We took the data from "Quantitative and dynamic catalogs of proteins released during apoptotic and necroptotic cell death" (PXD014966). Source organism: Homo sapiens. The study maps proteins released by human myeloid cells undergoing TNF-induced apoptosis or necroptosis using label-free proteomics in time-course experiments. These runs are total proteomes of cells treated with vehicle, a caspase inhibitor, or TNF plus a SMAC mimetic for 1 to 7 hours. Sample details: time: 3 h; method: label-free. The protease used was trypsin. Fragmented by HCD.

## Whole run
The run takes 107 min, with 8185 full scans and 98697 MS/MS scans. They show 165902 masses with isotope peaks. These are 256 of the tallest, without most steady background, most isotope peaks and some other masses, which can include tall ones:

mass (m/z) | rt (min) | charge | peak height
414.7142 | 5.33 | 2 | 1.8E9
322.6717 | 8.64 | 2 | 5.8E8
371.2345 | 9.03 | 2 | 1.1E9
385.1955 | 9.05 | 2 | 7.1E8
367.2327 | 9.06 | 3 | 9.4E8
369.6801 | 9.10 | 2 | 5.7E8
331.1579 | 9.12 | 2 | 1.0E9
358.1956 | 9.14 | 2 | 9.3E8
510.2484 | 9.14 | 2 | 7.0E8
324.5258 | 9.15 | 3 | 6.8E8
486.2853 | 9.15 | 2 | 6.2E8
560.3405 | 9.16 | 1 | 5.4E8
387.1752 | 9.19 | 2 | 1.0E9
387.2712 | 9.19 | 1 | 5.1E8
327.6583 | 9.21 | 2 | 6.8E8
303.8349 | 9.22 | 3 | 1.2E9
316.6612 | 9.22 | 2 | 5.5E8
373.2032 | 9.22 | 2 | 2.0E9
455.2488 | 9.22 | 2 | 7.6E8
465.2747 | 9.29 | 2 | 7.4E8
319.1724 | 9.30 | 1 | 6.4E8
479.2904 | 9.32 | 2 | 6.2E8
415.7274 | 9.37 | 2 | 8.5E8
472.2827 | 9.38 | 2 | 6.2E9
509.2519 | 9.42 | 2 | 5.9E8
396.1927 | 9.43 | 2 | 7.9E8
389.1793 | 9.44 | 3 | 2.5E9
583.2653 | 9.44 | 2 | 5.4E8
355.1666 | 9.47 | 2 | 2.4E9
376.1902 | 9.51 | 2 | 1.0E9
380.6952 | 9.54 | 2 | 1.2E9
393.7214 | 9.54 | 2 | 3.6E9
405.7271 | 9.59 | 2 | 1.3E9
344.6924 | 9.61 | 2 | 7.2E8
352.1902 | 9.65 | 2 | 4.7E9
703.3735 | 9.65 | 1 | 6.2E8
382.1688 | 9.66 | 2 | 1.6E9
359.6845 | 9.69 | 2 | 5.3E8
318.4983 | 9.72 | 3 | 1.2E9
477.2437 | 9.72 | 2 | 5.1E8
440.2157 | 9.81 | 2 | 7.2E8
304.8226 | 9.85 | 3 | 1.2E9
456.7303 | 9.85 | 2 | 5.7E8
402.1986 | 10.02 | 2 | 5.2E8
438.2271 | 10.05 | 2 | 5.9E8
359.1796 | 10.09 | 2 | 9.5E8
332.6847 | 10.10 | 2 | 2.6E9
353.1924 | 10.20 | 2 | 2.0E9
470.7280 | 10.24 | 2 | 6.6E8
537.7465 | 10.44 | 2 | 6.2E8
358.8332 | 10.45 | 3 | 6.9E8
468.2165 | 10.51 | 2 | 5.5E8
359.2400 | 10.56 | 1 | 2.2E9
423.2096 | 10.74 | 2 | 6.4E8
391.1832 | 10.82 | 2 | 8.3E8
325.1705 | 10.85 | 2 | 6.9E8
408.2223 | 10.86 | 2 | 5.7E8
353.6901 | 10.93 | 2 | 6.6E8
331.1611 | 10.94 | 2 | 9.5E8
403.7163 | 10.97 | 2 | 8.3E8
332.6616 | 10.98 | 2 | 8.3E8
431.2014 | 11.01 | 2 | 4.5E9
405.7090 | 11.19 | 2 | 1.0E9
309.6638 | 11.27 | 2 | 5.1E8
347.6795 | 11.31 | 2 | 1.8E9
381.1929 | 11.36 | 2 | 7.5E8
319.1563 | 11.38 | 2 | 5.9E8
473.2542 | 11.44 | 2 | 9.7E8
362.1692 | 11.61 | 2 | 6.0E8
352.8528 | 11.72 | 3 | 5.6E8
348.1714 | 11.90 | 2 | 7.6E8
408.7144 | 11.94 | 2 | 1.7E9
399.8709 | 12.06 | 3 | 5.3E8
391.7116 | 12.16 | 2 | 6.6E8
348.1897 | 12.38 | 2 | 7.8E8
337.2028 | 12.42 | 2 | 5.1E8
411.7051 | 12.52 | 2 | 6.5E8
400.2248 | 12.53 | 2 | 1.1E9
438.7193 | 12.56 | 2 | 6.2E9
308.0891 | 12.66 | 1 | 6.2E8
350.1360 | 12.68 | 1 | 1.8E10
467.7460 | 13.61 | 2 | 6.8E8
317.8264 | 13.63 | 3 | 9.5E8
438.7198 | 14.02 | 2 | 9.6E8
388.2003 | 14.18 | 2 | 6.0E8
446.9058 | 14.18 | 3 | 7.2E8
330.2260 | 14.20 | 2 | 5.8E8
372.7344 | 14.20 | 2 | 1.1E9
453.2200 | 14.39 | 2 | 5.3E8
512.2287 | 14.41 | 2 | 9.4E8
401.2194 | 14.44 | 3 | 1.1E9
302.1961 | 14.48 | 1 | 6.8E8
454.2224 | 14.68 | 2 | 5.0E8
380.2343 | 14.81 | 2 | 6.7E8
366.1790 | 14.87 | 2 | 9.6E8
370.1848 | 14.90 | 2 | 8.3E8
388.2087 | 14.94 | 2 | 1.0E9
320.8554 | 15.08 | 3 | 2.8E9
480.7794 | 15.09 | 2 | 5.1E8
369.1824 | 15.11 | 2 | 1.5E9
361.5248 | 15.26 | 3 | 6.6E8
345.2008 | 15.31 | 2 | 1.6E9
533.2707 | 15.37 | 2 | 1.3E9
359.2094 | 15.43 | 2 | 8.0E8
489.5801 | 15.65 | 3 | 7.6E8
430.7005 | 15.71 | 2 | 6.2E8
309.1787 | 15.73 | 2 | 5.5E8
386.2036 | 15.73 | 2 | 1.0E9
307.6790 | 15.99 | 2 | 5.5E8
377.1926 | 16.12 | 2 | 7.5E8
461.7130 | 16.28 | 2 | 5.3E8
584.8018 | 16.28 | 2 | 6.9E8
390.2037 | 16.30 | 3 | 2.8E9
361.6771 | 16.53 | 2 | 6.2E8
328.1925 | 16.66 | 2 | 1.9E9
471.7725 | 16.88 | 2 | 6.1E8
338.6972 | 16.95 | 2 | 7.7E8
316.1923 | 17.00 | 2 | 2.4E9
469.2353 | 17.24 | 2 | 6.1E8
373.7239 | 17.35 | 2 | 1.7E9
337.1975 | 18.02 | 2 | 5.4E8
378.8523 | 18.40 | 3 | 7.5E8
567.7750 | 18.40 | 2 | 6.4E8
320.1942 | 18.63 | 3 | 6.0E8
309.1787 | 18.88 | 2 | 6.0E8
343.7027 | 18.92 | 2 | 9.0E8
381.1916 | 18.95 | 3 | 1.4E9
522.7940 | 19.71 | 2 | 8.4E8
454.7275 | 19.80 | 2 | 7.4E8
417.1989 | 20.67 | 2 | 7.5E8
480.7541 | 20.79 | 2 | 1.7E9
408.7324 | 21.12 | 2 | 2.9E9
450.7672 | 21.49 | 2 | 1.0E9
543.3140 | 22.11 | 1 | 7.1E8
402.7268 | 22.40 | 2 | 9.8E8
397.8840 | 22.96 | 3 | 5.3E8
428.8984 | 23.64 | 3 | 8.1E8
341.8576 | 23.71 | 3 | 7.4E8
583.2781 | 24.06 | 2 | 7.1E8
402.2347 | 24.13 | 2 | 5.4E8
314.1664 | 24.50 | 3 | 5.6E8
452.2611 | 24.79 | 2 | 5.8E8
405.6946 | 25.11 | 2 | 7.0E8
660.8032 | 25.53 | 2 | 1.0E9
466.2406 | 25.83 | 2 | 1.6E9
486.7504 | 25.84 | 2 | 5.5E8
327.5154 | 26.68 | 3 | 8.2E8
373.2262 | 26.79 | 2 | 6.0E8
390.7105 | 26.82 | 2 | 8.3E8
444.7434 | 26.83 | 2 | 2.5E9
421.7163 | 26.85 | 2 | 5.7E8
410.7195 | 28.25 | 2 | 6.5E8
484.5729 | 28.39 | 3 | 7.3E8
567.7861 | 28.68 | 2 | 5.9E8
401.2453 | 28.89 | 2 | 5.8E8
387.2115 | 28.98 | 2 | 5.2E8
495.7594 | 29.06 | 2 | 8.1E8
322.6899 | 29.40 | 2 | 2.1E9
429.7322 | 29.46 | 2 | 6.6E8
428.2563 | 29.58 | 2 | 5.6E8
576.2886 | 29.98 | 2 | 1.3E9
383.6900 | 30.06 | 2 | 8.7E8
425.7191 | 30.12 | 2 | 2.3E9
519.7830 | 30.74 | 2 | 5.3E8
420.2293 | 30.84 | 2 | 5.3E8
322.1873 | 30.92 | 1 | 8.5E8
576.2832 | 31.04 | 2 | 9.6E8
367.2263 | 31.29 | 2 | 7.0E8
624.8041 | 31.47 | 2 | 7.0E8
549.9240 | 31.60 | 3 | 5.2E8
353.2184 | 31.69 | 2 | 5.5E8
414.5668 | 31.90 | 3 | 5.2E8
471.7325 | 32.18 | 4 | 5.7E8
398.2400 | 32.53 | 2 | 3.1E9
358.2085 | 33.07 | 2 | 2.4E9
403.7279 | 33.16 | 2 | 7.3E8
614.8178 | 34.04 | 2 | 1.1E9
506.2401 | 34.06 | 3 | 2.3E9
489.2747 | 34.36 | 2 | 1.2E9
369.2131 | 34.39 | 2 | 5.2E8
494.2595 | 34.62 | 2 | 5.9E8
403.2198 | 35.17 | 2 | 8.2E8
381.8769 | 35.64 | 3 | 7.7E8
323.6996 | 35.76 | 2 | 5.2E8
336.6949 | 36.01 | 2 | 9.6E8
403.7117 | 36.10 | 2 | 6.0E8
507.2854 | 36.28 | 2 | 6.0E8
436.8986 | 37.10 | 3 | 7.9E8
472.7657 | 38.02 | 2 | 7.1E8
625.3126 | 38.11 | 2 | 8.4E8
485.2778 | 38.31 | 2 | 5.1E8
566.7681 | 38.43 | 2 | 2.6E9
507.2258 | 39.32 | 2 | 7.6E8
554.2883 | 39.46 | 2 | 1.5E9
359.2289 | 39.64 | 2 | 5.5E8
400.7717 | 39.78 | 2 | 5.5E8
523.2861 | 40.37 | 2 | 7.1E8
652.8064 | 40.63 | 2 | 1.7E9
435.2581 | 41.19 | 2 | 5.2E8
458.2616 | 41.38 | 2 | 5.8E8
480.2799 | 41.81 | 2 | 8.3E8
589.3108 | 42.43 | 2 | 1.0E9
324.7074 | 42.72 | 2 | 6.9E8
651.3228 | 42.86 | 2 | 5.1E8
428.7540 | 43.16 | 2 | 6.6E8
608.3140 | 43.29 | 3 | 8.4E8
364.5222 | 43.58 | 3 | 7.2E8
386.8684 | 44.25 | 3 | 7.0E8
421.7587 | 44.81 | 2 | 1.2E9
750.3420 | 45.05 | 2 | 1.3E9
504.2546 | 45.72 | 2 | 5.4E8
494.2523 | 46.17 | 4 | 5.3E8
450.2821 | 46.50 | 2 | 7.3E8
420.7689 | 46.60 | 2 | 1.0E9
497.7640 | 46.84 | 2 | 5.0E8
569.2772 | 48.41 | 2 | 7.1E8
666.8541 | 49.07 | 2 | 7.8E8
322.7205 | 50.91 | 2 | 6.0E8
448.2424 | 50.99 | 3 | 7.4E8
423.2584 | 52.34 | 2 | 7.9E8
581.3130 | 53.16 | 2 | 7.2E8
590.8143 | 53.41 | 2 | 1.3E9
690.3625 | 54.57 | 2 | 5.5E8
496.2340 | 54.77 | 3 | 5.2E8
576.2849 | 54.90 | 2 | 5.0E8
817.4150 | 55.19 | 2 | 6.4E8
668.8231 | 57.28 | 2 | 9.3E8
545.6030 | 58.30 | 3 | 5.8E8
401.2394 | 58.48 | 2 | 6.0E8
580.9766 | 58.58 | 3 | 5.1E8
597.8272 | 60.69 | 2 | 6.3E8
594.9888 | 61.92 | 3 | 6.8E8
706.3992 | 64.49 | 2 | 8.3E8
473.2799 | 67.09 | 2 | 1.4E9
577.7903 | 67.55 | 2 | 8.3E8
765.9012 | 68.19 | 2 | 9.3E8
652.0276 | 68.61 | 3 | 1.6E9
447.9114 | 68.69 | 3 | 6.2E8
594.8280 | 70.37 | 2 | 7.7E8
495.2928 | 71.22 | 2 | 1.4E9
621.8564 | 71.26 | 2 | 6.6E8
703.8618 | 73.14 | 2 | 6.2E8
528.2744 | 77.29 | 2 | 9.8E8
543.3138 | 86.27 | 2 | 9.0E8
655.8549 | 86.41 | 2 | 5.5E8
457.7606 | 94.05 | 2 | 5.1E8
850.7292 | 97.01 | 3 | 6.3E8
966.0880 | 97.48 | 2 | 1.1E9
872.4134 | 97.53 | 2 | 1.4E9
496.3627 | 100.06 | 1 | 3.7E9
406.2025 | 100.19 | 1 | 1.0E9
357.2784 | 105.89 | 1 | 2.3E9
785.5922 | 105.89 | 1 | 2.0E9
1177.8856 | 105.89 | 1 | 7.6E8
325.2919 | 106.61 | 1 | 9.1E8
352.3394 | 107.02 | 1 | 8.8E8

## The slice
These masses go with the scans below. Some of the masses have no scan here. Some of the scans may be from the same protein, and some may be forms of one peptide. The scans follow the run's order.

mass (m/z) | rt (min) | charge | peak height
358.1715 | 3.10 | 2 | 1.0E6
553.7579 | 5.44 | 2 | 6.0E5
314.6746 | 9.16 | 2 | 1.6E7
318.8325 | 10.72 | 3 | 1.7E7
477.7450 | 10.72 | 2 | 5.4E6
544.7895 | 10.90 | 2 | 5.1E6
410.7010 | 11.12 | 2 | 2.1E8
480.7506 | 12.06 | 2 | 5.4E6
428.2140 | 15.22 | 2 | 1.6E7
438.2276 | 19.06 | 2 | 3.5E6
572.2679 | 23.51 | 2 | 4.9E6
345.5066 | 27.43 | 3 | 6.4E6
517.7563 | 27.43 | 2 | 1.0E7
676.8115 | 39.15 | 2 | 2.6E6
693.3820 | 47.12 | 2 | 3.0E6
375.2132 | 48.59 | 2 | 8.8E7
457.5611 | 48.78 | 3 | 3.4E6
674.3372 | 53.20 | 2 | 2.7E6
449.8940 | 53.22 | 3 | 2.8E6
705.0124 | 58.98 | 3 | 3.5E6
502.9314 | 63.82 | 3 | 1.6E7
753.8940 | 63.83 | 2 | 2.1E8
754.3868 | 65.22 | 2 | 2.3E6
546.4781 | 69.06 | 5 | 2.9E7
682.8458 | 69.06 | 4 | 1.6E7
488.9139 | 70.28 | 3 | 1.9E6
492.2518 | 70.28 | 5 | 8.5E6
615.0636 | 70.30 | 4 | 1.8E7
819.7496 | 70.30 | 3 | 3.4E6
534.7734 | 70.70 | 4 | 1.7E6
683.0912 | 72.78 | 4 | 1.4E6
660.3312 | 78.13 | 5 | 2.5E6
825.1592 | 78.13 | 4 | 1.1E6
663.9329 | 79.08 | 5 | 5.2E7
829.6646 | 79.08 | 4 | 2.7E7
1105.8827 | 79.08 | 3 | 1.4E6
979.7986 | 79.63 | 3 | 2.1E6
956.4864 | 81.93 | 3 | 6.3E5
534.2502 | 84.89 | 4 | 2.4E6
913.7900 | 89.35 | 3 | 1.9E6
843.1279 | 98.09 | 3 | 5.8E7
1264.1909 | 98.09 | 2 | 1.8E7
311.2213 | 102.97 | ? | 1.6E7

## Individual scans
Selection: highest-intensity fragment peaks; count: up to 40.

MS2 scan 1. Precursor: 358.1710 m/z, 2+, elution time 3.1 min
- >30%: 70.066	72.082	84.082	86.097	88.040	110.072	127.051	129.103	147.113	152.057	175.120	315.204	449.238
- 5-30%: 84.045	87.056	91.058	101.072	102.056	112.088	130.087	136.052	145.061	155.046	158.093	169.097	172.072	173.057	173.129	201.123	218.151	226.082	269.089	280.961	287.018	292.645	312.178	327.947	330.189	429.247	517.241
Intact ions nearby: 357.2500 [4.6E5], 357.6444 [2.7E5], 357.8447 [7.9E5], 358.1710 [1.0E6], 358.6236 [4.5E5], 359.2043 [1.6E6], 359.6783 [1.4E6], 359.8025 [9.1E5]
Annotated peaks: 70.066 (imm. P), 84.082 (imm. K-NH3), 87.056 (imm. N), 88.040 (a1), 129.103 (y1-H2O), 130.087 (y1-NH3), 145.061 (a2), 147.113 (y1), 155.046 (b2-H2O), 173.057 (b2), 201.123 (y2-NH3), 218.151 (y2), 269.089 (b3-H2O), 315.204 (y3), 429.247 (y4)
Putative peptide: DGNNPAK
Certainty: 99%

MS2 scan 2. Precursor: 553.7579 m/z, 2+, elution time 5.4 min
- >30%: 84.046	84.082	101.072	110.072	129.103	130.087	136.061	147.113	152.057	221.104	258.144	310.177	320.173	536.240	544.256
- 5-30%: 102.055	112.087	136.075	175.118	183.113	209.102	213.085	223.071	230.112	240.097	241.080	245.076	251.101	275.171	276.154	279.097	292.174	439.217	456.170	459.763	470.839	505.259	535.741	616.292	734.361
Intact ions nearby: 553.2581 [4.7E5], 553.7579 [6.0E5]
Annotated peaks: none
Putative peptide: unknown

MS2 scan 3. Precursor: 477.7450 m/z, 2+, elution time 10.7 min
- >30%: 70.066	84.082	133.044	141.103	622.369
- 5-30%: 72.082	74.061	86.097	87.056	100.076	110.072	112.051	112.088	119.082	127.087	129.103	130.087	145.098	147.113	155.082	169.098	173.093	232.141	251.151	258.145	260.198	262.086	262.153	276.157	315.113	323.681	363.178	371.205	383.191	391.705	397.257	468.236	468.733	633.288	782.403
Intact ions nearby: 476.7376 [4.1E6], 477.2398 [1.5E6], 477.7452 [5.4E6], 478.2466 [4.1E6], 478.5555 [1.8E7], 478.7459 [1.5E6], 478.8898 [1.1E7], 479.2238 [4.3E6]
Annotated peaks: 70.066 (imm. P), 74.061 (imm. T), 84.082 (imm. K-NH3), 86.097 (imm. L/I), 110.072 (imm. H), 129.103 (y1-H2O), 130.087 (y1-NH3), 133.044 (imm. C(cam)), 145.098 (a2), 147.113 (y1), 155.082 (b2-H2O), 173.093 (b2), 251.151 (int. HL), 260.198 (y2), 262.086 (int. TC(cam)), 315.113 (b3-H2O), 363.178 (int. PQH), 383.191 (y6-NH3 2+), 391.705 (y6 2+), 397.257 (y3), 622.369 (y5), 782.403 (y6)
Putative peptide: ATC(cam)PQHLK
Certainty: 99%

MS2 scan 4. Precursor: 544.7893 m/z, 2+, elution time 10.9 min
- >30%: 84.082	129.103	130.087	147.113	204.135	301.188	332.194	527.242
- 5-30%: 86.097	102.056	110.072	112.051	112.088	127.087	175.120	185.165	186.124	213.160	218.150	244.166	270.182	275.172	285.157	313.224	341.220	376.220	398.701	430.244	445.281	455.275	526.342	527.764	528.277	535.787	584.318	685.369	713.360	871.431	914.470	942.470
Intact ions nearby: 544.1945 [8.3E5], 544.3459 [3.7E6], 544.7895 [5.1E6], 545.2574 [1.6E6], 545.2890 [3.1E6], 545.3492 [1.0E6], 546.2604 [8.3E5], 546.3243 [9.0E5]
Annotated peaks: 84.082 (imm. K-NH3), 86.097 (imm. L/I), 102.056 (imm. E), 112.088 (imm. R-NH3), 129.103 (y1-H2O), 130.087 (y1-NH3), 147.113 (y1), 218.150 (y2), 275.172 (y3), 376.220 (y4), 398.701 (b6-H2O 2+), 455.275 (b3), 535.787 (p-H2O 2+), 584.318 (b4), 685.369 (a5), 713.360 (b5), 871.431 (b7), 914.470 (a8), 942.470 (b8)
Putative peptide: (cam)-RLQEETGAK
Certainty: 65%

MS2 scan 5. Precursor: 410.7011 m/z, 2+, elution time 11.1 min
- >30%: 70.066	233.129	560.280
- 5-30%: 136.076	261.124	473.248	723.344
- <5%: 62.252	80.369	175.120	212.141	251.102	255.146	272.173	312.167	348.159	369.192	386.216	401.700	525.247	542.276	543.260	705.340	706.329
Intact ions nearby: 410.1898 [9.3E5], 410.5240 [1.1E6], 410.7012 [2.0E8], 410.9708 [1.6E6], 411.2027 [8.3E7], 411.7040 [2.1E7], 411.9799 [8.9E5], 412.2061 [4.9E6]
Annotated peaks: 70.066 (imm. P), 136.076 (imm. Y), 175.120 (y1), 233.129 (a2), 251.102 (int. YS), 255.146 (y2-NH3), 261.124 (b2), 272.173 (y2), 312.167 (y3-NH3), 348.159 (b3), 369.192 (y4-NH3), 386.216 (y4), 401.700 (p-H2O 2+), 473.248 (y5), 543.260 (y6-NH3), 560.280 (y6), 705.340 (y7-H2O), 723.344 (y7)
Putative peptide: PYSSGGPR
Certainty: 99%

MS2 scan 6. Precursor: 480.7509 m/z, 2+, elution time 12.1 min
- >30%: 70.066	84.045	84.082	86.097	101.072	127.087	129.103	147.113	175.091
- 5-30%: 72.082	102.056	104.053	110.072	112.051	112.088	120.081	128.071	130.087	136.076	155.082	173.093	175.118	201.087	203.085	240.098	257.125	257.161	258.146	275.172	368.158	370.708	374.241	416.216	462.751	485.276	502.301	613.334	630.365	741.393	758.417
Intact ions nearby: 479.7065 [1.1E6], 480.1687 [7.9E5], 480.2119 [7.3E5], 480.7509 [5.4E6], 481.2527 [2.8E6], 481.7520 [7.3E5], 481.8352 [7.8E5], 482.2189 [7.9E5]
Annotated peaks: 72.082 (imm. V), 84.045 (imm. Q-NH3), 84.082 (imm. K-NH3), 101.072 (imm. Q), 104.053 (imm. M), 129.103 (y1-H2O), 130.087 (y1-NH3), 147.113 (y1), 175.091 (a2), 203.085 (b2), 257.161 (y2-H2O), 258.146 (y2-NH3), 275.172 (y2), 374.241 (y3), 485.276 (y4-NH3), 502.301 (y4), 613.334 (y5-NH3), 630.365 (y5), 741.393 (y6-NH3), 758.417 (y6)
Putative peptide: AMQQQVQK
Certainty: 99%

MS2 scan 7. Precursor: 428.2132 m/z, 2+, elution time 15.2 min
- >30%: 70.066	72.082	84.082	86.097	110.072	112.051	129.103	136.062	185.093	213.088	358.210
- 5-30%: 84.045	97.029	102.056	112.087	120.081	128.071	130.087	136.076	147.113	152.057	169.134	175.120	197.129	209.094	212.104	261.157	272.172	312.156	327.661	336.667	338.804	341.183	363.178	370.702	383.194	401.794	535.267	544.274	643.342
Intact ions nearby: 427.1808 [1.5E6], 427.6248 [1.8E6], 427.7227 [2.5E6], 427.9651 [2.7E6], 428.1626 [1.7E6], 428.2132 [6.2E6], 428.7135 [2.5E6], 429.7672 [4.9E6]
Annotated peaks: 70.066 (imm. P), 72.082 (imm. V), 84.082 (imm. K-NH3), 129.103 (y1-H2O), 130.087 (y1-NH3), 147.113 (y1), 169.134 (int. PV-CO), 185.093 (a2), 197.129 (int. PV), 212.104 (int. PN), 213.088 (b2), 261.157 (y2), 312.156 (b3), 341.183 (y3-NH3), 358.210 (y3), 370.702 (y7 2+), 383.194 (b4), 544.274 (y5), 643.342 (y6)
Putative peptide: DPVADPNK
Certainty: 99%

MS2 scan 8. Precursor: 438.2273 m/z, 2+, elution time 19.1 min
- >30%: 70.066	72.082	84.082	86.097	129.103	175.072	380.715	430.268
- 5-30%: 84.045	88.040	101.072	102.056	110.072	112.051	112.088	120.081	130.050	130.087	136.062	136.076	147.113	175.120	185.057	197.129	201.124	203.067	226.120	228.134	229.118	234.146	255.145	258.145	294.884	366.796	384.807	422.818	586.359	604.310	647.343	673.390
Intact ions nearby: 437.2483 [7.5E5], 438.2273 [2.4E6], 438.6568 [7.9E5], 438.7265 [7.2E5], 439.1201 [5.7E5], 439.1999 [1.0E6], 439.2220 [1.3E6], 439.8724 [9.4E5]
Annotated peaks: 70.066 (imm. P), 72.082 (imm. V), 84.082 (imm. K-NH3), 88.040 (a1), 129.103 (y1-H2O), 130.087 (y1-NH3), 147.113 (y1), 175.072 (a2), 185.057 (b2-H2O), 203.067 (b2), 234.146 (y2), 380.715 (y8 2+), 430.268 (y4), 586.359 (y6), 673.390 (y7)
Putative peptide: DSSGVPVSK
Certainty: 99%

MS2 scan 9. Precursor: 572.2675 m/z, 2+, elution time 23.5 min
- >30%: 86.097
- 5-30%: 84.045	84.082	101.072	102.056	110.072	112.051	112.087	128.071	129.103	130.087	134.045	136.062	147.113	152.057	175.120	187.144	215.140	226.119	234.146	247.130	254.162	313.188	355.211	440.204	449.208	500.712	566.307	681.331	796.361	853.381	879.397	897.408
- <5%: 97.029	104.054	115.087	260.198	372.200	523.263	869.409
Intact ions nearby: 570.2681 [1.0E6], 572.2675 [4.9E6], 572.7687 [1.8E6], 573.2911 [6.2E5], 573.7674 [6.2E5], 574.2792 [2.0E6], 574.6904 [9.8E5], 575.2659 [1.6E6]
Annotated peaks: 86.097 (imm. L/I), 112.087 (imm. R-NH3), 134.045 (y1), 187.144 (int. TL-CO), 215.140 (int. TL), 247.130 (y2), 254.162 (b2), 355.211 (b3), 440.204 (b8-H2O 2+), 449.208 (b8 2+), 566.307 (b5), 681.331 (b6), 796.361 (b7), 869.409 (a8), 879.397 (b8-H2O), 897.408 (b8)
Putative peptide: RPTPNDDTLD
Certainty: 99%

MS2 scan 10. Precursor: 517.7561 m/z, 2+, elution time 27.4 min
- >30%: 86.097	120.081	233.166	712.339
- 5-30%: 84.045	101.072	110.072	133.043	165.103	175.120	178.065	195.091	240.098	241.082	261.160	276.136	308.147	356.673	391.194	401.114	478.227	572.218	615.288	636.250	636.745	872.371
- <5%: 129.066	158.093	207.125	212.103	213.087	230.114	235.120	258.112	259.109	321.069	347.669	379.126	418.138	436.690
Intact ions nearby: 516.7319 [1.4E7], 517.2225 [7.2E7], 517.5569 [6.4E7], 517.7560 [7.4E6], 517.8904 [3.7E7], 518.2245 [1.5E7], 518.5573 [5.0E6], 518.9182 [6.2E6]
Annotated peaks: 110.072 (imm. H), 120.081 (imm. F), 195.091 (b2), 212.103 (int. ASA-H2O), 230.114 (int. ASA)
Putative peptide: GHASAPYFGK
Certainty: 60%
Probably co-isolated: LFQEC(cam)C(cam)PHSTDR [z=3] - 175.120 (y1), 261.160 (b2), 391.194 (y3), 478.227 (y4), 615.288 (y5), 712.339 (y6), 872.371 (y7)

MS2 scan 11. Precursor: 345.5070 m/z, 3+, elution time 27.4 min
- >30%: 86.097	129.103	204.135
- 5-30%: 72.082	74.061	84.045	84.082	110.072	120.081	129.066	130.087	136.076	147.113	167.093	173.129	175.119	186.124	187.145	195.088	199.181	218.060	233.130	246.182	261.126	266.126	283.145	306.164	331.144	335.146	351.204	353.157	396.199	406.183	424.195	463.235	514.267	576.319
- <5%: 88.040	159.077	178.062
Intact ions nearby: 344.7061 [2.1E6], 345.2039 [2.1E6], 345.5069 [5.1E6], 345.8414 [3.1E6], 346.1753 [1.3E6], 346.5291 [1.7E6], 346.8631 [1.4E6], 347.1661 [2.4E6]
Annotated peaks: 74.061 (y1 2+), 84.082 (imm. K-NH3), 110.072 (imm. H), 120.081 (imm. F), 129.103 (y1-H2O), 130.087 (y1-NH3), 136.076 (imm. Y), 147.113 (y1), 159.077 (int. AS), 167.093 (a2), 186.124 (y2-H2O), 195.088 (b2), 204.135 (y2), 261.126 (b6 2+), 266.126 (b3), 306.164 (y5 2+), 335.146 (b4-H2O), 351.204 (y3), 353.157 (b4), 396.199 (a5), 406.183 (b5-H2O), 424.195 (b5), 514.267 (y4)
Putative peptide: GHASAPYFGK
Certainty: 99%

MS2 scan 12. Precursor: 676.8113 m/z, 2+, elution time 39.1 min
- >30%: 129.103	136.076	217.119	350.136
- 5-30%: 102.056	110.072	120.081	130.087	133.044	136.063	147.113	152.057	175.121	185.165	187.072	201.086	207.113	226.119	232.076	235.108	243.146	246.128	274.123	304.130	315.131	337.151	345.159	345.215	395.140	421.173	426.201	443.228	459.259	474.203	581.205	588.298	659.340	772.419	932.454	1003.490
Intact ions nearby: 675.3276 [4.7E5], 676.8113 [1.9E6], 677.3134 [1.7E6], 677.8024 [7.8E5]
Annotated peaks: 102.056 (y1-H2O), 133.044 (imm. C(cam)), 136.076 (imm. Y), 187.072 (b2), 201.086 (int. AE), 207.113 (int. YA-CO), 217.119 (y2), 232.076 (int. AC(cam)), 235.108 (int. YA), 243.146 (int. NK), 246.128 (int. C(cam)I-CO), 274.123 (int. C(cam)I), 315.131 (int. AEN), 345.159 (int. AC(cam)I), 345.215 (y3), 350.136 (b3), 395.140 (int. YAC(cam)), 421.173 (b4), 443.228 (int. AENK), 459.259 (y4), 474.203 (int. C(cam)IAE), 581.205 (b5), 588.298 (y5), 659.340 (y6), 772.419 (y7), 932.454 (y8), 1003.490 (y9)
Putative peptide: ADYAC(cam)IAENKPT
Certainty: 99%

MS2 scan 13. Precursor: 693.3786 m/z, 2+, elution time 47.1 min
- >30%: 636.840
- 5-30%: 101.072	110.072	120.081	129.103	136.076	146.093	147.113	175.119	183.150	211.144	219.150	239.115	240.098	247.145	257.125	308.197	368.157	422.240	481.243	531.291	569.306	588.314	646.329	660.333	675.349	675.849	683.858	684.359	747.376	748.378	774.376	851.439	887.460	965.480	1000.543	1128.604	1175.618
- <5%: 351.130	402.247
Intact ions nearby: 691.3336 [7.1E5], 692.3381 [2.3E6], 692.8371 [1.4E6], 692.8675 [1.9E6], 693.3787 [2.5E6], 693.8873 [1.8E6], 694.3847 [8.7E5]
Annotated peaks: 101.072 (imm. Q), 129.103 (y1-H2O), 147.113 (y1), 183.150 (a2), 211.144 (b2), 308.197 (b3), 422.240 (int. PPLN), 569.306 (y6), 588.314 (y12 2+), 636.840 (y13 2+), 851.439 (y9), 965.480 (y10), 1175.618 (y12)
Putative peptide: IPPLNPGQGPGPNK
Certainty: 99%
Probably co-isolated: QQQLLNEENLR [z=2] - 175.119 (y1), 257.125 (b2), 402.247 (y3), 531.291 (y4), 660.333 (y5), 774.376 (y6), 887.460 (y7), 1000.543 (y8), 1128.604 (y9)

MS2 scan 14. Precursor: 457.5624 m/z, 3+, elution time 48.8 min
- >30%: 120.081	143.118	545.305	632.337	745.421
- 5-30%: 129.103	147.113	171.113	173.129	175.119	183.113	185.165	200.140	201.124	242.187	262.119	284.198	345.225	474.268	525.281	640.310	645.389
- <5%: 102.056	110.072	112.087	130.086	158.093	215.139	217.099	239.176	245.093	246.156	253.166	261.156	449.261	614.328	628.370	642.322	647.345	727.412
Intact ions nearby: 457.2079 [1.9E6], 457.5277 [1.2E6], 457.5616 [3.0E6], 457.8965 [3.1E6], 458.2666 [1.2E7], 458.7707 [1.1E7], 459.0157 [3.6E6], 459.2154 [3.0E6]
Annotated peaks: 102.056 (imm. E), 110.072 (imm. H), 120.081 (imm. F), 129.103 (y1-H2O), 130.086 (y1-NH3), 147.113 (y1), 245.093 (b2-NH3), 262.119 (b2), 525.281 (y5), 640.310 (y6)
Putative peptide: FNIENIDGPHSK
Certainty: 90%
Probably co-isolated: GLLSAEVAR [z=2] - 171.113 (b2), 175.119 (y1), 246.156 (y2), 284.198 (b3), 345.225 (y3), 474.268 (y4), 545.305 (y5), 632.337 (y6), 745.421 (y7)

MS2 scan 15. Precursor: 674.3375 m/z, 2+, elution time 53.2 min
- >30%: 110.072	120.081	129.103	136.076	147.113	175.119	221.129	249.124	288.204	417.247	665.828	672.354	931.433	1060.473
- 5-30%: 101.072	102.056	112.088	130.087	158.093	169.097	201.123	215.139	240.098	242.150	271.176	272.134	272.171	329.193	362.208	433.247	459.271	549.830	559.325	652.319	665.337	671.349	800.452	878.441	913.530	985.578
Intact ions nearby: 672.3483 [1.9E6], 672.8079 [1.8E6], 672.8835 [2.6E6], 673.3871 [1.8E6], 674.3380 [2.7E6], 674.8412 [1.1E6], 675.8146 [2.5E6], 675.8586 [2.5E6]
Annotated peaks: 101.072 (imm. Q), 102.056 (imm. E), 112.088 (imm. R-NH3), 158.093 (y1-NH3), 175.119 (y1), 271.176 (y2-NH3), 272.134 (b2), 288.204 (y2), 417.247 (y3), 665.337 (p-H2O 2+), 665.828 (p-NH3 2+), 931.433 (b8), 1060.473 (b9)
Putative peptide: RDLTQMADELR
Certainty: 90%

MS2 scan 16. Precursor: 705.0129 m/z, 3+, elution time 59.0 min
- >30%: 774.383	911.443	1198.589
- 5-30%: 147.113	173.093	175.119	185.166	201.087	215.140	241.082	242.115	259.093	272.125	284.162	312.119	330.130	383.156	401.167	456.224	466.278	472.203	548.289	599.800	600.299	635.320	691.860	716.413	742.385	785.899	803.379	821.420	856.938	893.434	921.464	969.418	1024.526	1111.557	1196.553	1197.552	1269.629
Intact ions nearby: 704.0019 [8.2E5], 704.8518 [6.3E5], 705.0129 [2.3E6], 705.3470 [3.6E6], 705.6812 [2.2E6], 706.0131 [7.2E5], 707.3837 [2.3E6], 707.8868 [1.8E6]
Annotated peaks: 147.113 (y1), 173.093 (int. AE-CO), 201.087 (int. AE), 215.140 (int. TL), 241.082 (int. EE-H2O), 259.093 (int. EE), 272.125 (b3), 312.119 (int. AEE-H2O), 330.130 (int. AEE), 383.156 (b4-H2O), 401.167 (b4), 456.224 (y7 2+), 472.203 (b5), 548.289 (y4), 599.800 (y10 2+), 600.299 (y10 2+ isotope), 635.320 (y11 2+), 691.860 (y12 2+), 742.385 (y13 2+), 774.383 (y6), 785.899 (y14 2+), 821.420 (y15 2+), 856.938 (y16 2+), 893.434 (y7-H2O), 911.443 (y7), 921.464 (y17 2+), 1024.526 (y8), 1111.557 (y9), 1198.589 (y10), 1269.629 (y11)
Putative peptide: AAEEAASTLASSIHPEQC(cam)IK
Certainty: 99%

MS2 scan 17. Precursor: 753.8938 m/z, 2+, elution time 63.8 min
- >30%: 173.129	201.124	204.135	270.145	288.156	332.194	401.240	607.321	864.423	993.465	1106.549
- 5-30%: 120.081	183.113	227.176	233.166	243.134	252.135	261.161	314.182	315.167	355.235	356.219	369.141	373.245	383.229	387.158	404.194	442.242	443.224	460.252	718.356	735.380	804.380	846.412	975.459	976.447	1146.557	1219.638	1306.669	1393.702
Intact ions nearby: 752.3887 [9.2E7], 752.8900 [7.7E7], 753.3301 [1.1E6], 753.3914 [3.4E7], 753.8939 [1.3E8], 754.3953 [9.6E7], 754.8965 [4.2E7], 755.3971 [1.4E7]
Annotated peaks: 120.081 (imm. F), 173.129 (a2), 183.113 (b2-H2O), 201.124 (b2), 204.135 (y2), 227.176 (int. LL), 243.134 (int. LE), 270.145 (b3-H2O), 288.156 (b3), 314.182 (y3-H2O), 315.167 (y3-NH3), 332.194 (y3), 356.219 (int. LLE), 373.245 (a4), 383.229 (b4-H2O), 401.240 (b4), 404.194 (int. QFQ), 442.242 (y4-H2O), 443.224 (y4-NH3), 460.252 (y4), 607.321 (y5), 718.356 (y6-NH3), 735.380 (y6), 846.412 (y7-H2O), 864.423 (y7), 975.459 (y8-H2O), 976.447 (y8-NH3), 993.465 (y8), 1106.549 (y9), 1219.638 (y10), 1306.669 (y11), 1393.702 (y12)
Putative peptide: ISSLLEEQFQQGK
Certainty: 99%

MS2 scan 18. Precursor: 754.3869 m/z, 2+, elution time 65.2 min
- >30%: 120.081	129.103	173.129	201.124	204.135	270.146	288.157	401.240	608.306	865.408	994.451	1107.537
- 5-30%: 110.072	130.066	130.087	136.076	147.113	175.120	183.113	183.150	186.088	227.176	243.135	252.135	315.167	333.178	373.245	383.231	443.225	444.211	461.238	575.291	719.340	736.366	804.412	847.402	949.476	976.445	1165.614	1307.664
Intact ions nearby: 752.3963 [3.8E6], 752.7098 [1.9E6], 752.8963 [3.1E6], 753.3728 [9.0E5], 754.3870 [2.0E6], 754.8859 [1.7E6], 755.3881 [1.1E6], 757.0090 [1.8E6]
Compared with scan 17, the neutral mass is about 0.99 Da heavier. Recurring here: scan 17's b2, b3, b4 and y2. Moved by the same mass: that scan's y3 to 333.178, y4 to 461.238, y5 to 608.306, y6 to 736.366, y7 to 865.408.
Annotated peaks: 120.081 (imm. F), 129.103 (y1-H2O), 130.087 (y1-NH3), 147.113 (y1), 173.129 (a2), 183.113 (b2-H2O), 201.124 (b2), 204.135 (y2), 227.176 (int. LL), 243.135 (int. LE), 270.146 (b3-H2O), 288.157 (b3), 315.167 (y3-H2O), 333.178 (y3), 373.245 (a4), 383.231 (b4-H2O), 401.240 (b4), 443.225 (y4-H2O), 444.211 (y4-NH3), 461.238 (y4), 608.306 (y5), 719.340 (y6-NH3), 736.366 (y6), 847.402 (y7-H2O), 865.408 (y7), 976.445 (y8-H2O), 994.451 (y8), 1107.537 (y9), 1307.664 (y11)
Putative peptide: ISSLLEEQFQQ(deam)GK
Certainty: 98%

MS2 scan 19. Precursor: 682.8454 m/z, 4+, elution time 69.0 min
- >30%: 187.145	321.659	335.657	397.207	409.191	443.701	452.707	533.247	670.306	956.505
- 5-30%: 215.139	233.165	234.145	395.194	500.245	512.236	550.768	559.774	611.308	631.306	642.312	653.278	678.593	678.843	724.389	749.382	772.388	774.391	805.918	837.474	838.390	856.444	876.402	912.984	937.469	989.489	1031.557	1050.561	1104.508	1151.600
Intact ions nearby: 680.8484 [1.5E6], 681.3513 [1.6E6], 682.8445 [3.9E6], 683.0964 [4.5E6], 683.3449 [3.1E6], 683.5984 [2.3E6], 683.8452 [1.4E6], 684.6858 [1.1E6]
Annotated peaks: 187.145 (int. LT-CO), 215.139 (int. LT), 234.145 (y2), 335.657 (b5 2+), 397.207 (y3), 409.191 (b6 2+), 443.701 (b7-H2O 2+), 452.707 (b7 2+), 500.245 (b8-H2O 2+), 512.236 (y4), 533.247 (b4), 550.768 (b9-H2O 2+), 559.774 (b9 2+), 611.308 (y5), 631.306 (b16 3+), 642.312 (a5), 653.278 (b5-NH3), 670.306 (b5), 678.593 (p-NH3 4+), 678.843 (p-NH3 4+ isotope), 724.389 (y6), 749.382 (y13 2+), 805.918 (y14 2+), 837.474 (y7), 856.444 (y15 2+), 912.984 (y16 2+), 956.505 (y17 2+), 1031.557 (y9)
Putative peptide: DRFNHFSLTLNTNHGHILVDYSK
Certainty: 99%

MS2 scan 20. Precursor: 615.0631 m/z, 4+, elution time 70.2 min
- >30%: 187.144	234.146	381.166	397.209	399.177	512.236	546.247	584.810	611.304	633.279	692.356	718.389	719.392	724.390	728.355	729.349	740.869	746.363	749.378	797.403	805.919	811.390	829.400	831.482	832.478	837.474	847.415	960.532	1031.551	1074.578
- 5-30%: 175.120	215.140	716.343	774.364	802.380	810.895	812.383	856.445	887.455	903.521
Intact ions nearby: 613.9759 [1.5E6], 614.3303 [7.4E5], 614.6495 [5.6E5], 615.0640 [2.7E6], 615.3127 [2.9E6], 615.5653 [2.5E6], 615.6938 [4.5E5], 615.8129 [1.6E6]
Compared with scan 19, this peptide measures about 271.13 Da lighter. The peaks in common include scan 19's y4, y5, y6, y7, y9, y13 2+, y14 2+ and y15 2+. Moved by the same mass: scan 19's b5 to 399.177 (b3 here).
Annotated peaks: 187.144 (int. LT-CO), 215.140 (int. LT), 234.146 (y2), 381.166 (b3-H2O), 397.209 (y3), 399.177 (b3), 512.236 (y4), 546.247 (b4), 584.810 (y10 2+), 611.304 (y5), 633.279 (b5), 692.356 (y12 2+), 724.390 (y6), 728.355 (b6-H2O), 740.869 (y13-NH3 2+), 746.363 (b6), 749.378 (y13 2+), 797.403 (y14-NH3 2+), 802.380 (b14-NH3 2+), 805.919 (y14 2+), 810.895 (b14 2+), 811.390 (b14 2+ isotope), 829.400 (b7-H2O), 837.474 (y7), 847.415 (b7), 856.445 (y15 2+), 1031.551 (y9)
Putative peptide: FNHFSLTLNTNHGHILVDYSK
Certainty: 99%

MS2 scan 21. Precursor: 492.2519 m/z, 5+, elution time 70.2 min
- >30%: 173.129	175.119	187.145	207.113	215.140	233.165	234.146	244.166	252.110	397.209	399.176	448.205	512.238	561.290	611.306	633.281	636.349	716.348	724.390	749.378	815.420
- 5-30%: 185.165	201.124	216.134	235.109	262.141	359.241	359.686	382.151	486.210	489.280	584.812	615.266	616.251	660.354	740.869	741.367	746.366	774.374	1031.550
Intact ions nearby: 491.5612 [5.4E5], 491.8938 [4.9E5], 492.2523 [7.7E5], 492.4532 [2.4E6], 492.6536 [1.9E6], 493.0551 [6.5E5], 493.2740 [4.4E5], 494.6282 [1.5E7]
Same neutral mass as scan 20, in a different charge state and at about the same time. Recurring here: scan 20's y2, y3, y4, y5, y6, y9, y10 2+ and y13 2+.
Annotated peaks: 173.129 (int. SL-CO), 187.145 (int. LT-CO), 201.124 (int. SL), 207.113 (int. FS-CO), 215.140 (int. LT), 216.134 (y2-H2O), 234.146 (y2), 235.109 (int. FS), 252.110 (int. NH), 382.151 (b3-NH3), 397.209 (y3), 399.176 (b3), 486.210 (int. NHFS), 512.238 (y4), 584.812 (y10 2+), 611.306 (y5), 615.266 (b5-H2O), 616.251 (b5-NH3), 633.281 (b5), 724.390 (y6), 740.869 (y13-NH3 2+), 741.367 (y13-NH3 2+ isotope), 746.366 (b6), 749.378 (y13 2+), 1031.550 (y9)
Putative peptide: FNHFSLTLNTNHGHILVDYSK
Certainty: 99%

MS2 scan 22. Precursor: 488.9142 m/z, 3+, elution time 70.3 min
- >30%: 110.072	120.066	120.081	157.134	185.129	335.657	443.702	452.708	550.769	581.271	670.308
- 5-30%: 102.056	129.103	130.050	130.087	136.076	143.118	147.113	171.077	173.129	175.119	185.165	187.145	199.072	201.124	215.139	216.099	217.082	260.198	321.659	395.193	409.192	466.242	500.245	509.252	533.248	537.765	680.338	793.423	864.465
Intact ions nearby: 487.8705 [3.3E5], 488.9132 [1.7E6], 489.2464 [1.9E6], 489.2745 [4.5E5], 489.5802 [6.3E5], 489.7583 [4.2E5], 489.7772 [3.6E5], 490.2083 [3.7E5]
Relative to scan 19, this peptide measures about 1263.63 Da lighter. Recurring here: scan 19's b4, b5, b5 2+, b6 2+ and b7 2+.
Annotated peaks: 102.056 (y1-H2O), 110.072 (imm. H), 120.066 (y1), 120.081 (imm. F), 173.129 (int. SL-CO), 187.145 (int. LT-CO), 201.124 (int. SL), 215.139 (int. LT), 216.099 (y2-H2O), 217.082 (y2-NH3), 335.657 (b5 2+), 409.192 (b6 2+), 443.702 (b7-H2O 2+), 452.708 (b7 2+), 500.245 (b8-H2O 2+), 509.252 (b8 2+), 533.248 (b4), 550.769 (b9-H2O 2+), 670.308 (b5)
Putative peptide: DRFNHFSLTLNT
Certainty: 99%

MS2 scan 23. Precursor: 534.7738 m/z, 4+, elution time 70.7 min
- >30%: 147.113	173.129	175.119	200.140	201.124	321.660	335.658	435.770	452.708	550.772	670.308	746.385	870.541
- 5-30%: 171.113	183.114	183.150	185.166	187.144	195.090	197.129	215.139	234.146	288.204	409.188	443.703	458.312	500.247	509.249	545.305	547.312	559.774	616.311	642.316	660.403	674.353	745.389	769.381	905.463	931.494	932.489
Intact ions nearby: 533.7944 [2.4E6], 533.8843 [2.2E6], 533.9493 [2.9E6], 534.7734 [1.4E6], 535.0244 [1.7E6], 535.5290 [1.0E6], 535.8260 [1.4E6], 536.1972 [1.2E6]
Against scan 19, the neutral mass is about 592.29 Da lighter. The peaks in common include scan 19's b5, b5 2+, b6 2+, b7 2+ and b9 2+.
Annotated peaks: 335.658 (b5 2+), 409.188 (b6 2+), 443.703 (b7-H2O 2+), 452.708 (b7 2+), 500.247 (b8-H2O 2+), 509.249 (b8 2+), 550.772 (b9-H2O 2+), 559.774 (b9 2+), 616.311 (b10 2+), 642.316 (a5), 670.308 (b5), 674.353 (y17 3+), 905.463 (y8)
Putative peptide: DRFNHFSLTLNTNHGHIL
Certainty: 90%

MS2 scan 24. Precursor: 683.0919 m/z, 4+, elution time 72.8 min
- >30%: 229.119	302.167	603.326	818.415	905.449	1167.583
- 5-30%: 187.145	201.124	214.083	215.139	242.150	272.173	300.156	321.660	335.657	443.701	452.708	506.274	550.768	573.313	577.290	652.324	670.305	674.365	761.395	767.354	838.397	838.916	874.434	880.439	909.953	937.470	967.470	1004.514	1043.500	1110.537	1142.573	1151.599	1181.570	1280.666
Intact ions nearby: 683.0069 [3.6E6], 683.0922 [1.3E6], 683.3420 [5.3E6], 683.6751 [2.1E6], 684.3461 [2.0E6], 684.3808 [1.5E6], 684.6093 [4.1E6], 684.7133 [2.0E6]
Annotated peaks: none
Putative peptide: not identified

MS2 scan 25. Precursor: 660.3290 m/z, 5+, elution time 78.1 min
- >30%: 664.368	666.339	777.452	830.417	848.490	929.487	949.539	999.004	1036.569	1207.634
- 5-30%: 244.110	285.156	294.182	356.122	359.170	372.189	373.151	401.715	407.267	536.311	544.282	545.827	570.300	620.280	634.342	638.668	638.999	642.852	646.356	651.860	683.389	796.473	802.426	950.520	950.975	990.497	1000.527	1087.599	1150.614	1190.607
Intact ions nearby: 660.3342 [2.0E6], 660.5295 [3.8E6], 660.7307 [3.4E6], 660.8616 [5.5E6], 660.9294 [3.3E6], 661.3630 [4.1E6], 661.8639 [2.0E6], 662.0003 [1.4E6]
Annotated peaks: 359.170 (b7 2+), 373.151 (int. WGE), 570.300 (y5), 620.280 (b6), 666.339 (y18 3+), 683.389 (y6), 796.473 (y7), 802.426 (a8), 830.417 (b8), 929.487 (b9), 990.497 (y18-NH3 2+), 999.004 (y18 2+), 1087.599 (y9)
Putative peptide: VD(-h2o)HQTGPIVWGEPGTNGQHAFYQLIHQGTK
Certainty: 30%
Competing matches: VDHQT(-h2o)GPIVWGEPGTNGQHAFYQLIHQGTK [10%]

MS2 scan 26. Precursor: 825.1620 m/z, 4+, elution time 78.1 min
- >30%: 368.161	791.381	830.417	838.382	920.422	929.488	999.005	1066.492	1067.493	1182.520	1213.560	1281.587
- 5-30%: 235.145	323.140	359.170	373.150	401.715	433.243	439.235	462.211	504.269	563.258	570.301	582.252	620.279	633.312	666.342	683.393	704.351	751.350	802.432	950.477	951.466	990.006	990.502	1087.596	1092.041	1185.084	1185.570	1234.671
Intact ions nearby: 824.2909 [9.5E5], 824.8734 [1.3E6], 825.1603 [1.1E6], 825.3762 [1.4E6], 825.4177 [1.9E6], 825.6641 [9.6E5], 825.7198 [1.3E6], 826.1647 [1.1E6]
Annotated peaks: 359.170 (b7 2+), 373.150 (int. WGE), 433.243 (y4), 462.211 (b4), 563.258 (b5), 570.301 (y5), 620.279 (b6), 666.342 (y18 3+), 683.393 (y6), 830.417 (b8), 929.488 (b9), 950.477 (y17 2+), 990.006 (y18-H2O 2+), 990.502 (y18-NH3 2+), 999.005 (y18 2+), 1087.596 (y9), 1092.041 (y20 2+), 1185.084 (y21 2+), 1234.671 (y10)
Putative peptide: VD(-h2o)HQTGPIVWGEPGTNGQHAFYQLIHQGTK
Certainty: 35%

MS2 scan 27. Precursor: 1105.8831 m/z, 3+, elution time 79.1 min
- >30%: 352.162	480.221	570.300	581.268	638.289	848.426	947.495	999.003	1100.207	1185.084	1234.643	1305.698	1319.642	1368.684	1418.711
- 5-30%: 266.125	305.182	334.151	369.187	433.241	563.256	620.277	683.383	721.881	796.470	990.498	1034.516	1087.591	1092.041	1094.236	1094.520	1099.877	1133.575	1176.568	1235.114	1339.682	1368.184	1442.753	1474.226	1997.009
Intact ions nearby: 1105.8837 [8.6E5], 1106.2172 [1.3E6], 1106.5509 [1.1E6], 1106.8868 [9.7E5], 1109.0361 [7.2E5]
Annotated peaks: 266.125 (int. HQ), 305.182 (y3), 334.151 (b3-H2O), 352.162 (b3), 433.241 (y4), 480.221 (b4), 563.256 (b5-H2O), 570.300 (y5), 581.268 (b5), 620.277 (b6-H2O), 638.289 (b6), 683.383 (y6), 721.881 (y12 2+), 796.470 (y7), 848.426 (b8), 947.495 (b9), 990.498 (y18-NH3 2+), 999.003 (y18 2+), 1034.516 (y28 3+), 1087.591 (y9), 1092.041 (y20 2+), 1099.877 (p-H2O 3+), 1100.207 (p-NH3 3+), 1133.575 (b10), 1176.568 (y21-NH3 2+), 1185.084 (y21 2+), 1305.698 (y11), 1319.642 (b12), 1339.682 (y24 2+), 1368.184 (y25 2+), 1368.684 (y25 2+ isotope), 1418.711 (y26 2+), 1442.753 (y12), 1474.226 (y27-NH3 2+), 1997.009 (y18)
Putative peptide: VDHQTGPIVWGEPGTNGQHAFYQLIHQGTK
Certainty: 99%

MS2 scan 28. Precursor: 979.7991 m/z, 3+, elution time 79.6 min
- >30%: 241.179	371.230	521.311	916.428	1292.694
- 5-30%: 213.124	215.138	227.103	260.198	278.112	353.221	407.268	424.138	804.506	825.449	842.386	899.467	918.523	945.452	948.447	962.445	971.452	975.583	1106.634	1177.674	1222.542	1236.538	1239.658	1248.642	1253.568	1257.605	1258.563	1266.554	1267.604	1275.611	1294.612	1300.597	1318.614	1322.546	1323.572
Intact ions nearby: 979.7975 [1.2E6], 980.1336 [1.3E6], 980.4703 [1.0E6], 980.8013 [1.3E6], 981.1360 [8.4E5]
Annotated peaks: 260.198 (y2), 353.221 (b3-H2O), 371.230 (b3), 407.268 (y3), 521.311 (y4), 804.506 (y7), 1106.634 (y10), 1177.674 (y11), 1292.694 (y12)
Putative peptide: KIEPELDGSAQVTSHDASTNGLINFIK, carrying an iron(III) ion in place of three protons (+52.911 Da) at an undetermined site
Certainty: 40%

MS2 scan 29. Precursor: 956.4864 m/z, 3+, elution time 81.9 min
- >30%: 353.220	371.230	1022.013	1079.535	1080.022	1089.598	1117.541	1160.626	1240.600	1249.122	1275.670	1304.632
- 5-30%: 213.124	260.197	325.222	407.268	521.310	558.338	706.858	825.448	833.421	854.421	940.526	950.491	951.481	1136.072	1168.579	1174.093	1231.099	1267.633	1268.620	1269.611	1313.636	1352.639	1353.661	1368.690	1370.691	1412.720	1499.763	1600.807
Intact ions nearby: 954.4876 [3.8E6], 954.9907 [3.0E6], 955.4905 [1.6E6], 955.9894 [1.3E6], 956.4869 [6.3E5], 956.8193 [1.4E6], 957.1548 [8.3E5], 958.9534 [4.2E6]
Annotated peaks: 260.197 (y2), 353.220 (b3-H2O), 371.230 (b3), 407.268 (y3), 521.310 (y4), 706.858 (y13 2+), 825.448 (b7), 854.421 (b16 2+), 950.491 (p-H2O 3+), 951.481 (b9-H2O), 1022.013 (y20 2+), 1079.535 (y21 2+), 1089.598 (y10), 1117.541 (b22 2+), 1136.072 (y22 2+), 1160.626 (y11), 1168.579 (b11), 1174.093 (b23 2+), 1231.099 (b24 2+), 1240.600 (y24-NH3 2+), 1249.122 (y24 2+), 1267.633 (b12), 1275.670 (y12), 1304.632 (b25 2+), 1313.636 (y25 2+), 1352.639 (b26-NH3 2+), 1368.690 (b13), 1412.720 (y13), 1499.763 (y14), 1600.807 (y15)
Putative peptide: KIEPELDGSAQVTSHDASTN(-nh3)GLINFIK
Certainty: 70%

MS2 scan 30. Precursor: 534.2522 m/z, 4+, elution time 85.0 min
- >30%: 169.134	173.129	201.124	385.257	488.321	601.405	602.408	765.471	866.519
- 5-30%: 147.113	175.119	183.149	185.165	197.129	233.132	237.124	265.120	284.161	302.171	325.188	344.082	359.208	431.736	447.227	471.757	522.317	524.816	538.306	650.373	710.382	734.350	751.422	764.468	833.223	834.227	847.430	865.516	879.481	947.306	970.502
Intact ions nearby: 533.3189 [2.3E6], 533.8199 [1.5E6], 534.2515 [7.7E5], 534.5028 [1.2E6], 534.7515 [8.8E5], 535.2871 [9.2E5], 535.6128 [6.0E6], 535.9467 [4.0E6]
Annotated peaks: 175.119 (y1), 197.129 (b2-CH4SO), 233.132 (a2), 325.188 (int. PVQ), 359.208 (y9 3+), 385.257 (y3), 431.736 (y7-NH3 2+), 522.317 (y4), 538.306 (y9 2+), 650.373 (y5), 751.422 (y6), 833.223 (b6), 879.481 (y7)
Putative peptide: M(ox)IPC(cam)DFLIPVQTQHPIR, carrying an iron(III) ion in place of three protons (+52.911 Da) at an undetermined site
Certainty: 90%

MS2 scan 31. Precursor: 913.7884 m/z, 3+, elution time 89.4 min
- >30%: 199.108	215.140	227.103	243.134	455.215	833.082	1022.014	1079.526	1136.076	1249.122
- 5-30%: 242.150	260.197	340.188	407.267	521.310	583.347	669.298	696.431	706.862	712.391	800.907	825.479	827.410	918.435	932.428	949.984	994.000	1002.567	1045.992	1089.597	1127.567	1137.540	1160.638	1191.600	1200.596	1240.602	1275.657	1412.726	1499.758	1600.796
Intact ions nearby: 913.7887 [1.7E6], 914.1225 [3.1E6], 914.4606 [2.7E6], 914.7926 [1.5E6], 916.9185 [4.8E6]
Annotated peaks: 199.108 (int. EP-CO), 215.140 (a2), 227.103 (int. EP), 243.134 (b2), 260.197 (y2), 340.188 (b3), 407.267 (y3), 455.215 (int. PELD), 521.310 (y4), 706.862 (y13 2+), 800.907 (y15 2+), 833.082 (y24 3+), 949.984 (y18 2+), 1002.567 (y9), 1022.014 (y20 2+), 1079.526 (y21 2+), 1089.597 (y10), 1127.567 (y22-NH3 2+), 1136.076 (y22 2+), 1160.638 (y11), 1191.600 (y23-H2O 2+), 1200.596 (y23 2+), 1240.602 (b12), 1249.122 (y24 2+), 1275.657 (y12), 1412.726 (y13), 1499.758 (y14), 1600.796 (y15)
Putative peptide: IEPELDGSAQVTSHDASTN(-nh3)GLINFIK
Certainty: 70%

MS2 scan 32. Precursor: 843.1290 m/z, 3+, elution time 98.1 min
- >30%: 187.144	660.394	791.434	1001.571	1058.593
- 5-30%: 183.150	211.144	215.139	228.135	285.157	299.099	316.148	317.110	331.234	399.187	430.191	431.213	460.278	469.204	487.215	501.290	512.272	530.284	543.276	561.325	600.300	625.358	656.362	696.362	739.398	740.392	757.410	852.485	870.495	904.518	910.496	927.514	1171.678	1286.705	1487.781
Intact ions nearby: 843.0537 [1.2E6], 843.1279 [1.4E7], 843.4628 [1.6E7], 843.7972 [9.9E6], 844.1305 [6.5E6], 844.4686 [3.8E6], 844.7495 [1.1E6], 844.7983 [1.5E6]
Annotated peaks: 183.150 (int. PL-CO), 187.144 (a2), 211.144 (int. PL), 215.139 (b2), 228.135 (int. IN), 285.157 (int. NIG), 316.148 (int. TDV), 317.110 (int. GGSD), 331.234 (y3), 431.213 (b4), 460.278 (y4), 501.290 (y9 2+), 512.272 (b5-H2O), 530.284 (b5), 561.325 (y5), 625.358 (b6-H2O), 660.394 (y6), 739.398 (b7-H2O), 757.410 (b7), 791.434 (y7), 852.485 (b8-H2O), 870.495 (b8), 904.518 (y8), 910.496 (b9-NH3), 927.514 (b9), 1001.571 (y9), 1058.593 (y10), 1171.678 (y11), 1286.705 (y12), 1487.781 (y15)
Putative peptide: TITDVINIGIGGSDLGPLMVTEALK
Certainty: 99%

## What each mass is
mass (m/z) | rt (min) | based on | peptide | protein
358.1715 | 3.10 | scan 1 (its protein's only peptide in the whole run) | DGNNPAK | HMGN4 (rests on one peptide)
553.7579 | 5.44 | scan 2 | unknown | -
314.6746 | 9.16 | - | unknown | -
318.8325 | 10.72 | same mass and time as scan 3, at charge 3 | ATC(cam)PQHLK | ICAM3
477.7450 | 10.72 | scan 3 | ATC(cam)PQHLK | ICAM3
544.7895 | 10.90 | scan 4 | (cam)-RLQEETGAK (uncertain) | KHDRBS1 (or a close relative), if the peptide is right
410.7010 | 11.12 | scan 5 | PYSSGGPR | GPI
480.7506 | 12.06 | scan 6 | AMQQQVQK | HSPBP1
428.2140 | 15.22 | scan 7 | DPVADPNK | NAMPT
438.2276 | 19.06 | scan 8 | DSSGVPVSK | NOPCHAP1
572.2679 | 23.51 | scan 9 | RPTPNDDTLD | HMGCS1
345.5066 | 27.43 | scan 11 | GHASAPYFGK | NDUFAF2
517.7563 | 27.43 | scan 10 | GHASAPYFGK (uncertain) | NDUFAF2, if the peptide is right
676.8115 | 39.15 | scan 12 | ADYAC(cam)IAENKPT | LST1
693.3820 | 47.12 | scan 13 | IPPLNPGQGPGPNK | WDR33
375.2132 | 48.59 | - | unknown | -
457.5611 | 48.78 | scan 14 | FNIENIDGPHSK | NOPCHAP1
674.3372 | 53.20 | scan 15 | RDLTQMADELR | NAA10
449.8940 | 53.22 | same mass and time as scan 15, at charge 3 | RDLTQMADELR | NAA10
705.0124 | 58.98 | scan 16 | AAEEAASTLASSIHPEQC(cam)IK | CLASP1
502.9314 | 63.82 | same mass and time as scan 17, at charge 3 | ISSLLEEQFQQGK | RPS8
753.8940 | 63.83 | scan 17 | ISSLLEEQFQQGK | RPS8
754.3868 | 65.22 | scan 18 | ISSLLEEQFQQ(deam)GK | RPS8
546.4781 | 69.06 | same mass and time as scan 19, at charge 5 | DRFNHFSLTLNTNHGHILVDYSK | GPI
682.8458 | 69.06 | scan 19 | DRFNHFSLTLNTNHGHILVDYSK | GPI
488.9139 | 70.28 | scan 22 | DRFNHFSLTLNT | GPI
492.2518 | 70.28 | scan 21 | FNHFSLTLNTNHGHILVDYSK | GPI
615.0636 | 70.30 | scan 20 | FNHFSLTLNTNHGHILVDYSK | GPI
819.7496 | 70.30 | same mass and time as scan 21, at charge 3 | FNHFSLTLNTNHGHILVDYSK | GPI
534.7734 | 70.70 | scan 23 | DRFNHFSLTLNTNHGHIL | GPI
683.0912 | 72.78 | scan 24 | unknown | -
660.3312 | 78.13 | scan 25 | VD(-h2o)HQTGPIVWGEPGTNGQHAFYQLIHQGTK (only a guess) | GPI, if the peptide is right
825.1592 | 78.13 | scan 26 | VD(-h2o)HQTGPIVWGEPGTNGQHAFYQLIHQGTK (only a guess) | GPI, if the peptide is right
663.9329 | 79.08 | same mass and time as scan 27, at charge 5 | VDHQTGPIVWGEPGTNGQHAFYQLIHQGTK | GPI
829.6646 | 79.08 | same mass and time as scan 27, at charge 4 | VDHQTGPIVWGEPGTNGQHAFYQLIHQGTK | GPI
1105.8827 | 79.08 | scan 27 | VDHQTGPIVWGEPGTNGQHAFYQLIHQGTK | GPI
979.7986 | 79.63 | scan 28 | KIEPELDGSAQVTSHDASTNGLINFIK plus an iron(III) ion in place of three protons (+52.911 Da), site not determined (only a guess) | GPI, if the peptide is right
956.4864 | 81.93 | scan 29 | KIEPELDGSAQVTSHDASTN(-nh3)GLINFIK (uncertain) | GPI, if the peptide is right
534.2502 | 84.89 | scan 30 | M(ox)IPC(cam)DFLIPVQTQHPIR + an iron(III) ion in place of three protons (+52.911 Da) (site open) | GPI
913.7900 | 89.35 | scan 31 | IEPELDGSAQVTSHDASTN(-nh3)GLINFIK (uncertain) | GPI, if the peptide is right
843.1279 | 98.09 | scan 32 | TITDVINIGIGGSDLGPLMVTEALK | GPI
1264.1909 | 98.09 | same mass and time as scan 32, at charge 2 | TITDVINIGIGGSDLGPLMVTEALK | GPI
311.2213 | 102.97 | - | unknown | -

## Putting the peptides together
- Scans 5, 19, 20, 21, 22, 23, 27, 30 and 32: 8 peptides of Glucose-6-phosphate isomerase (GPI, P06744). These scans cover residues 35-57, 148-180 and 371-417 of its 558 residues. Scans 25, 26, 28, 29 and 31 may belong here too.
- Scans 8 and 14: 2 peptides of NOP protein chaperone 1 (NOPCHAP1, Q8N5I9). These scans cover residues 19-27 and 98-109 of its 185 residues.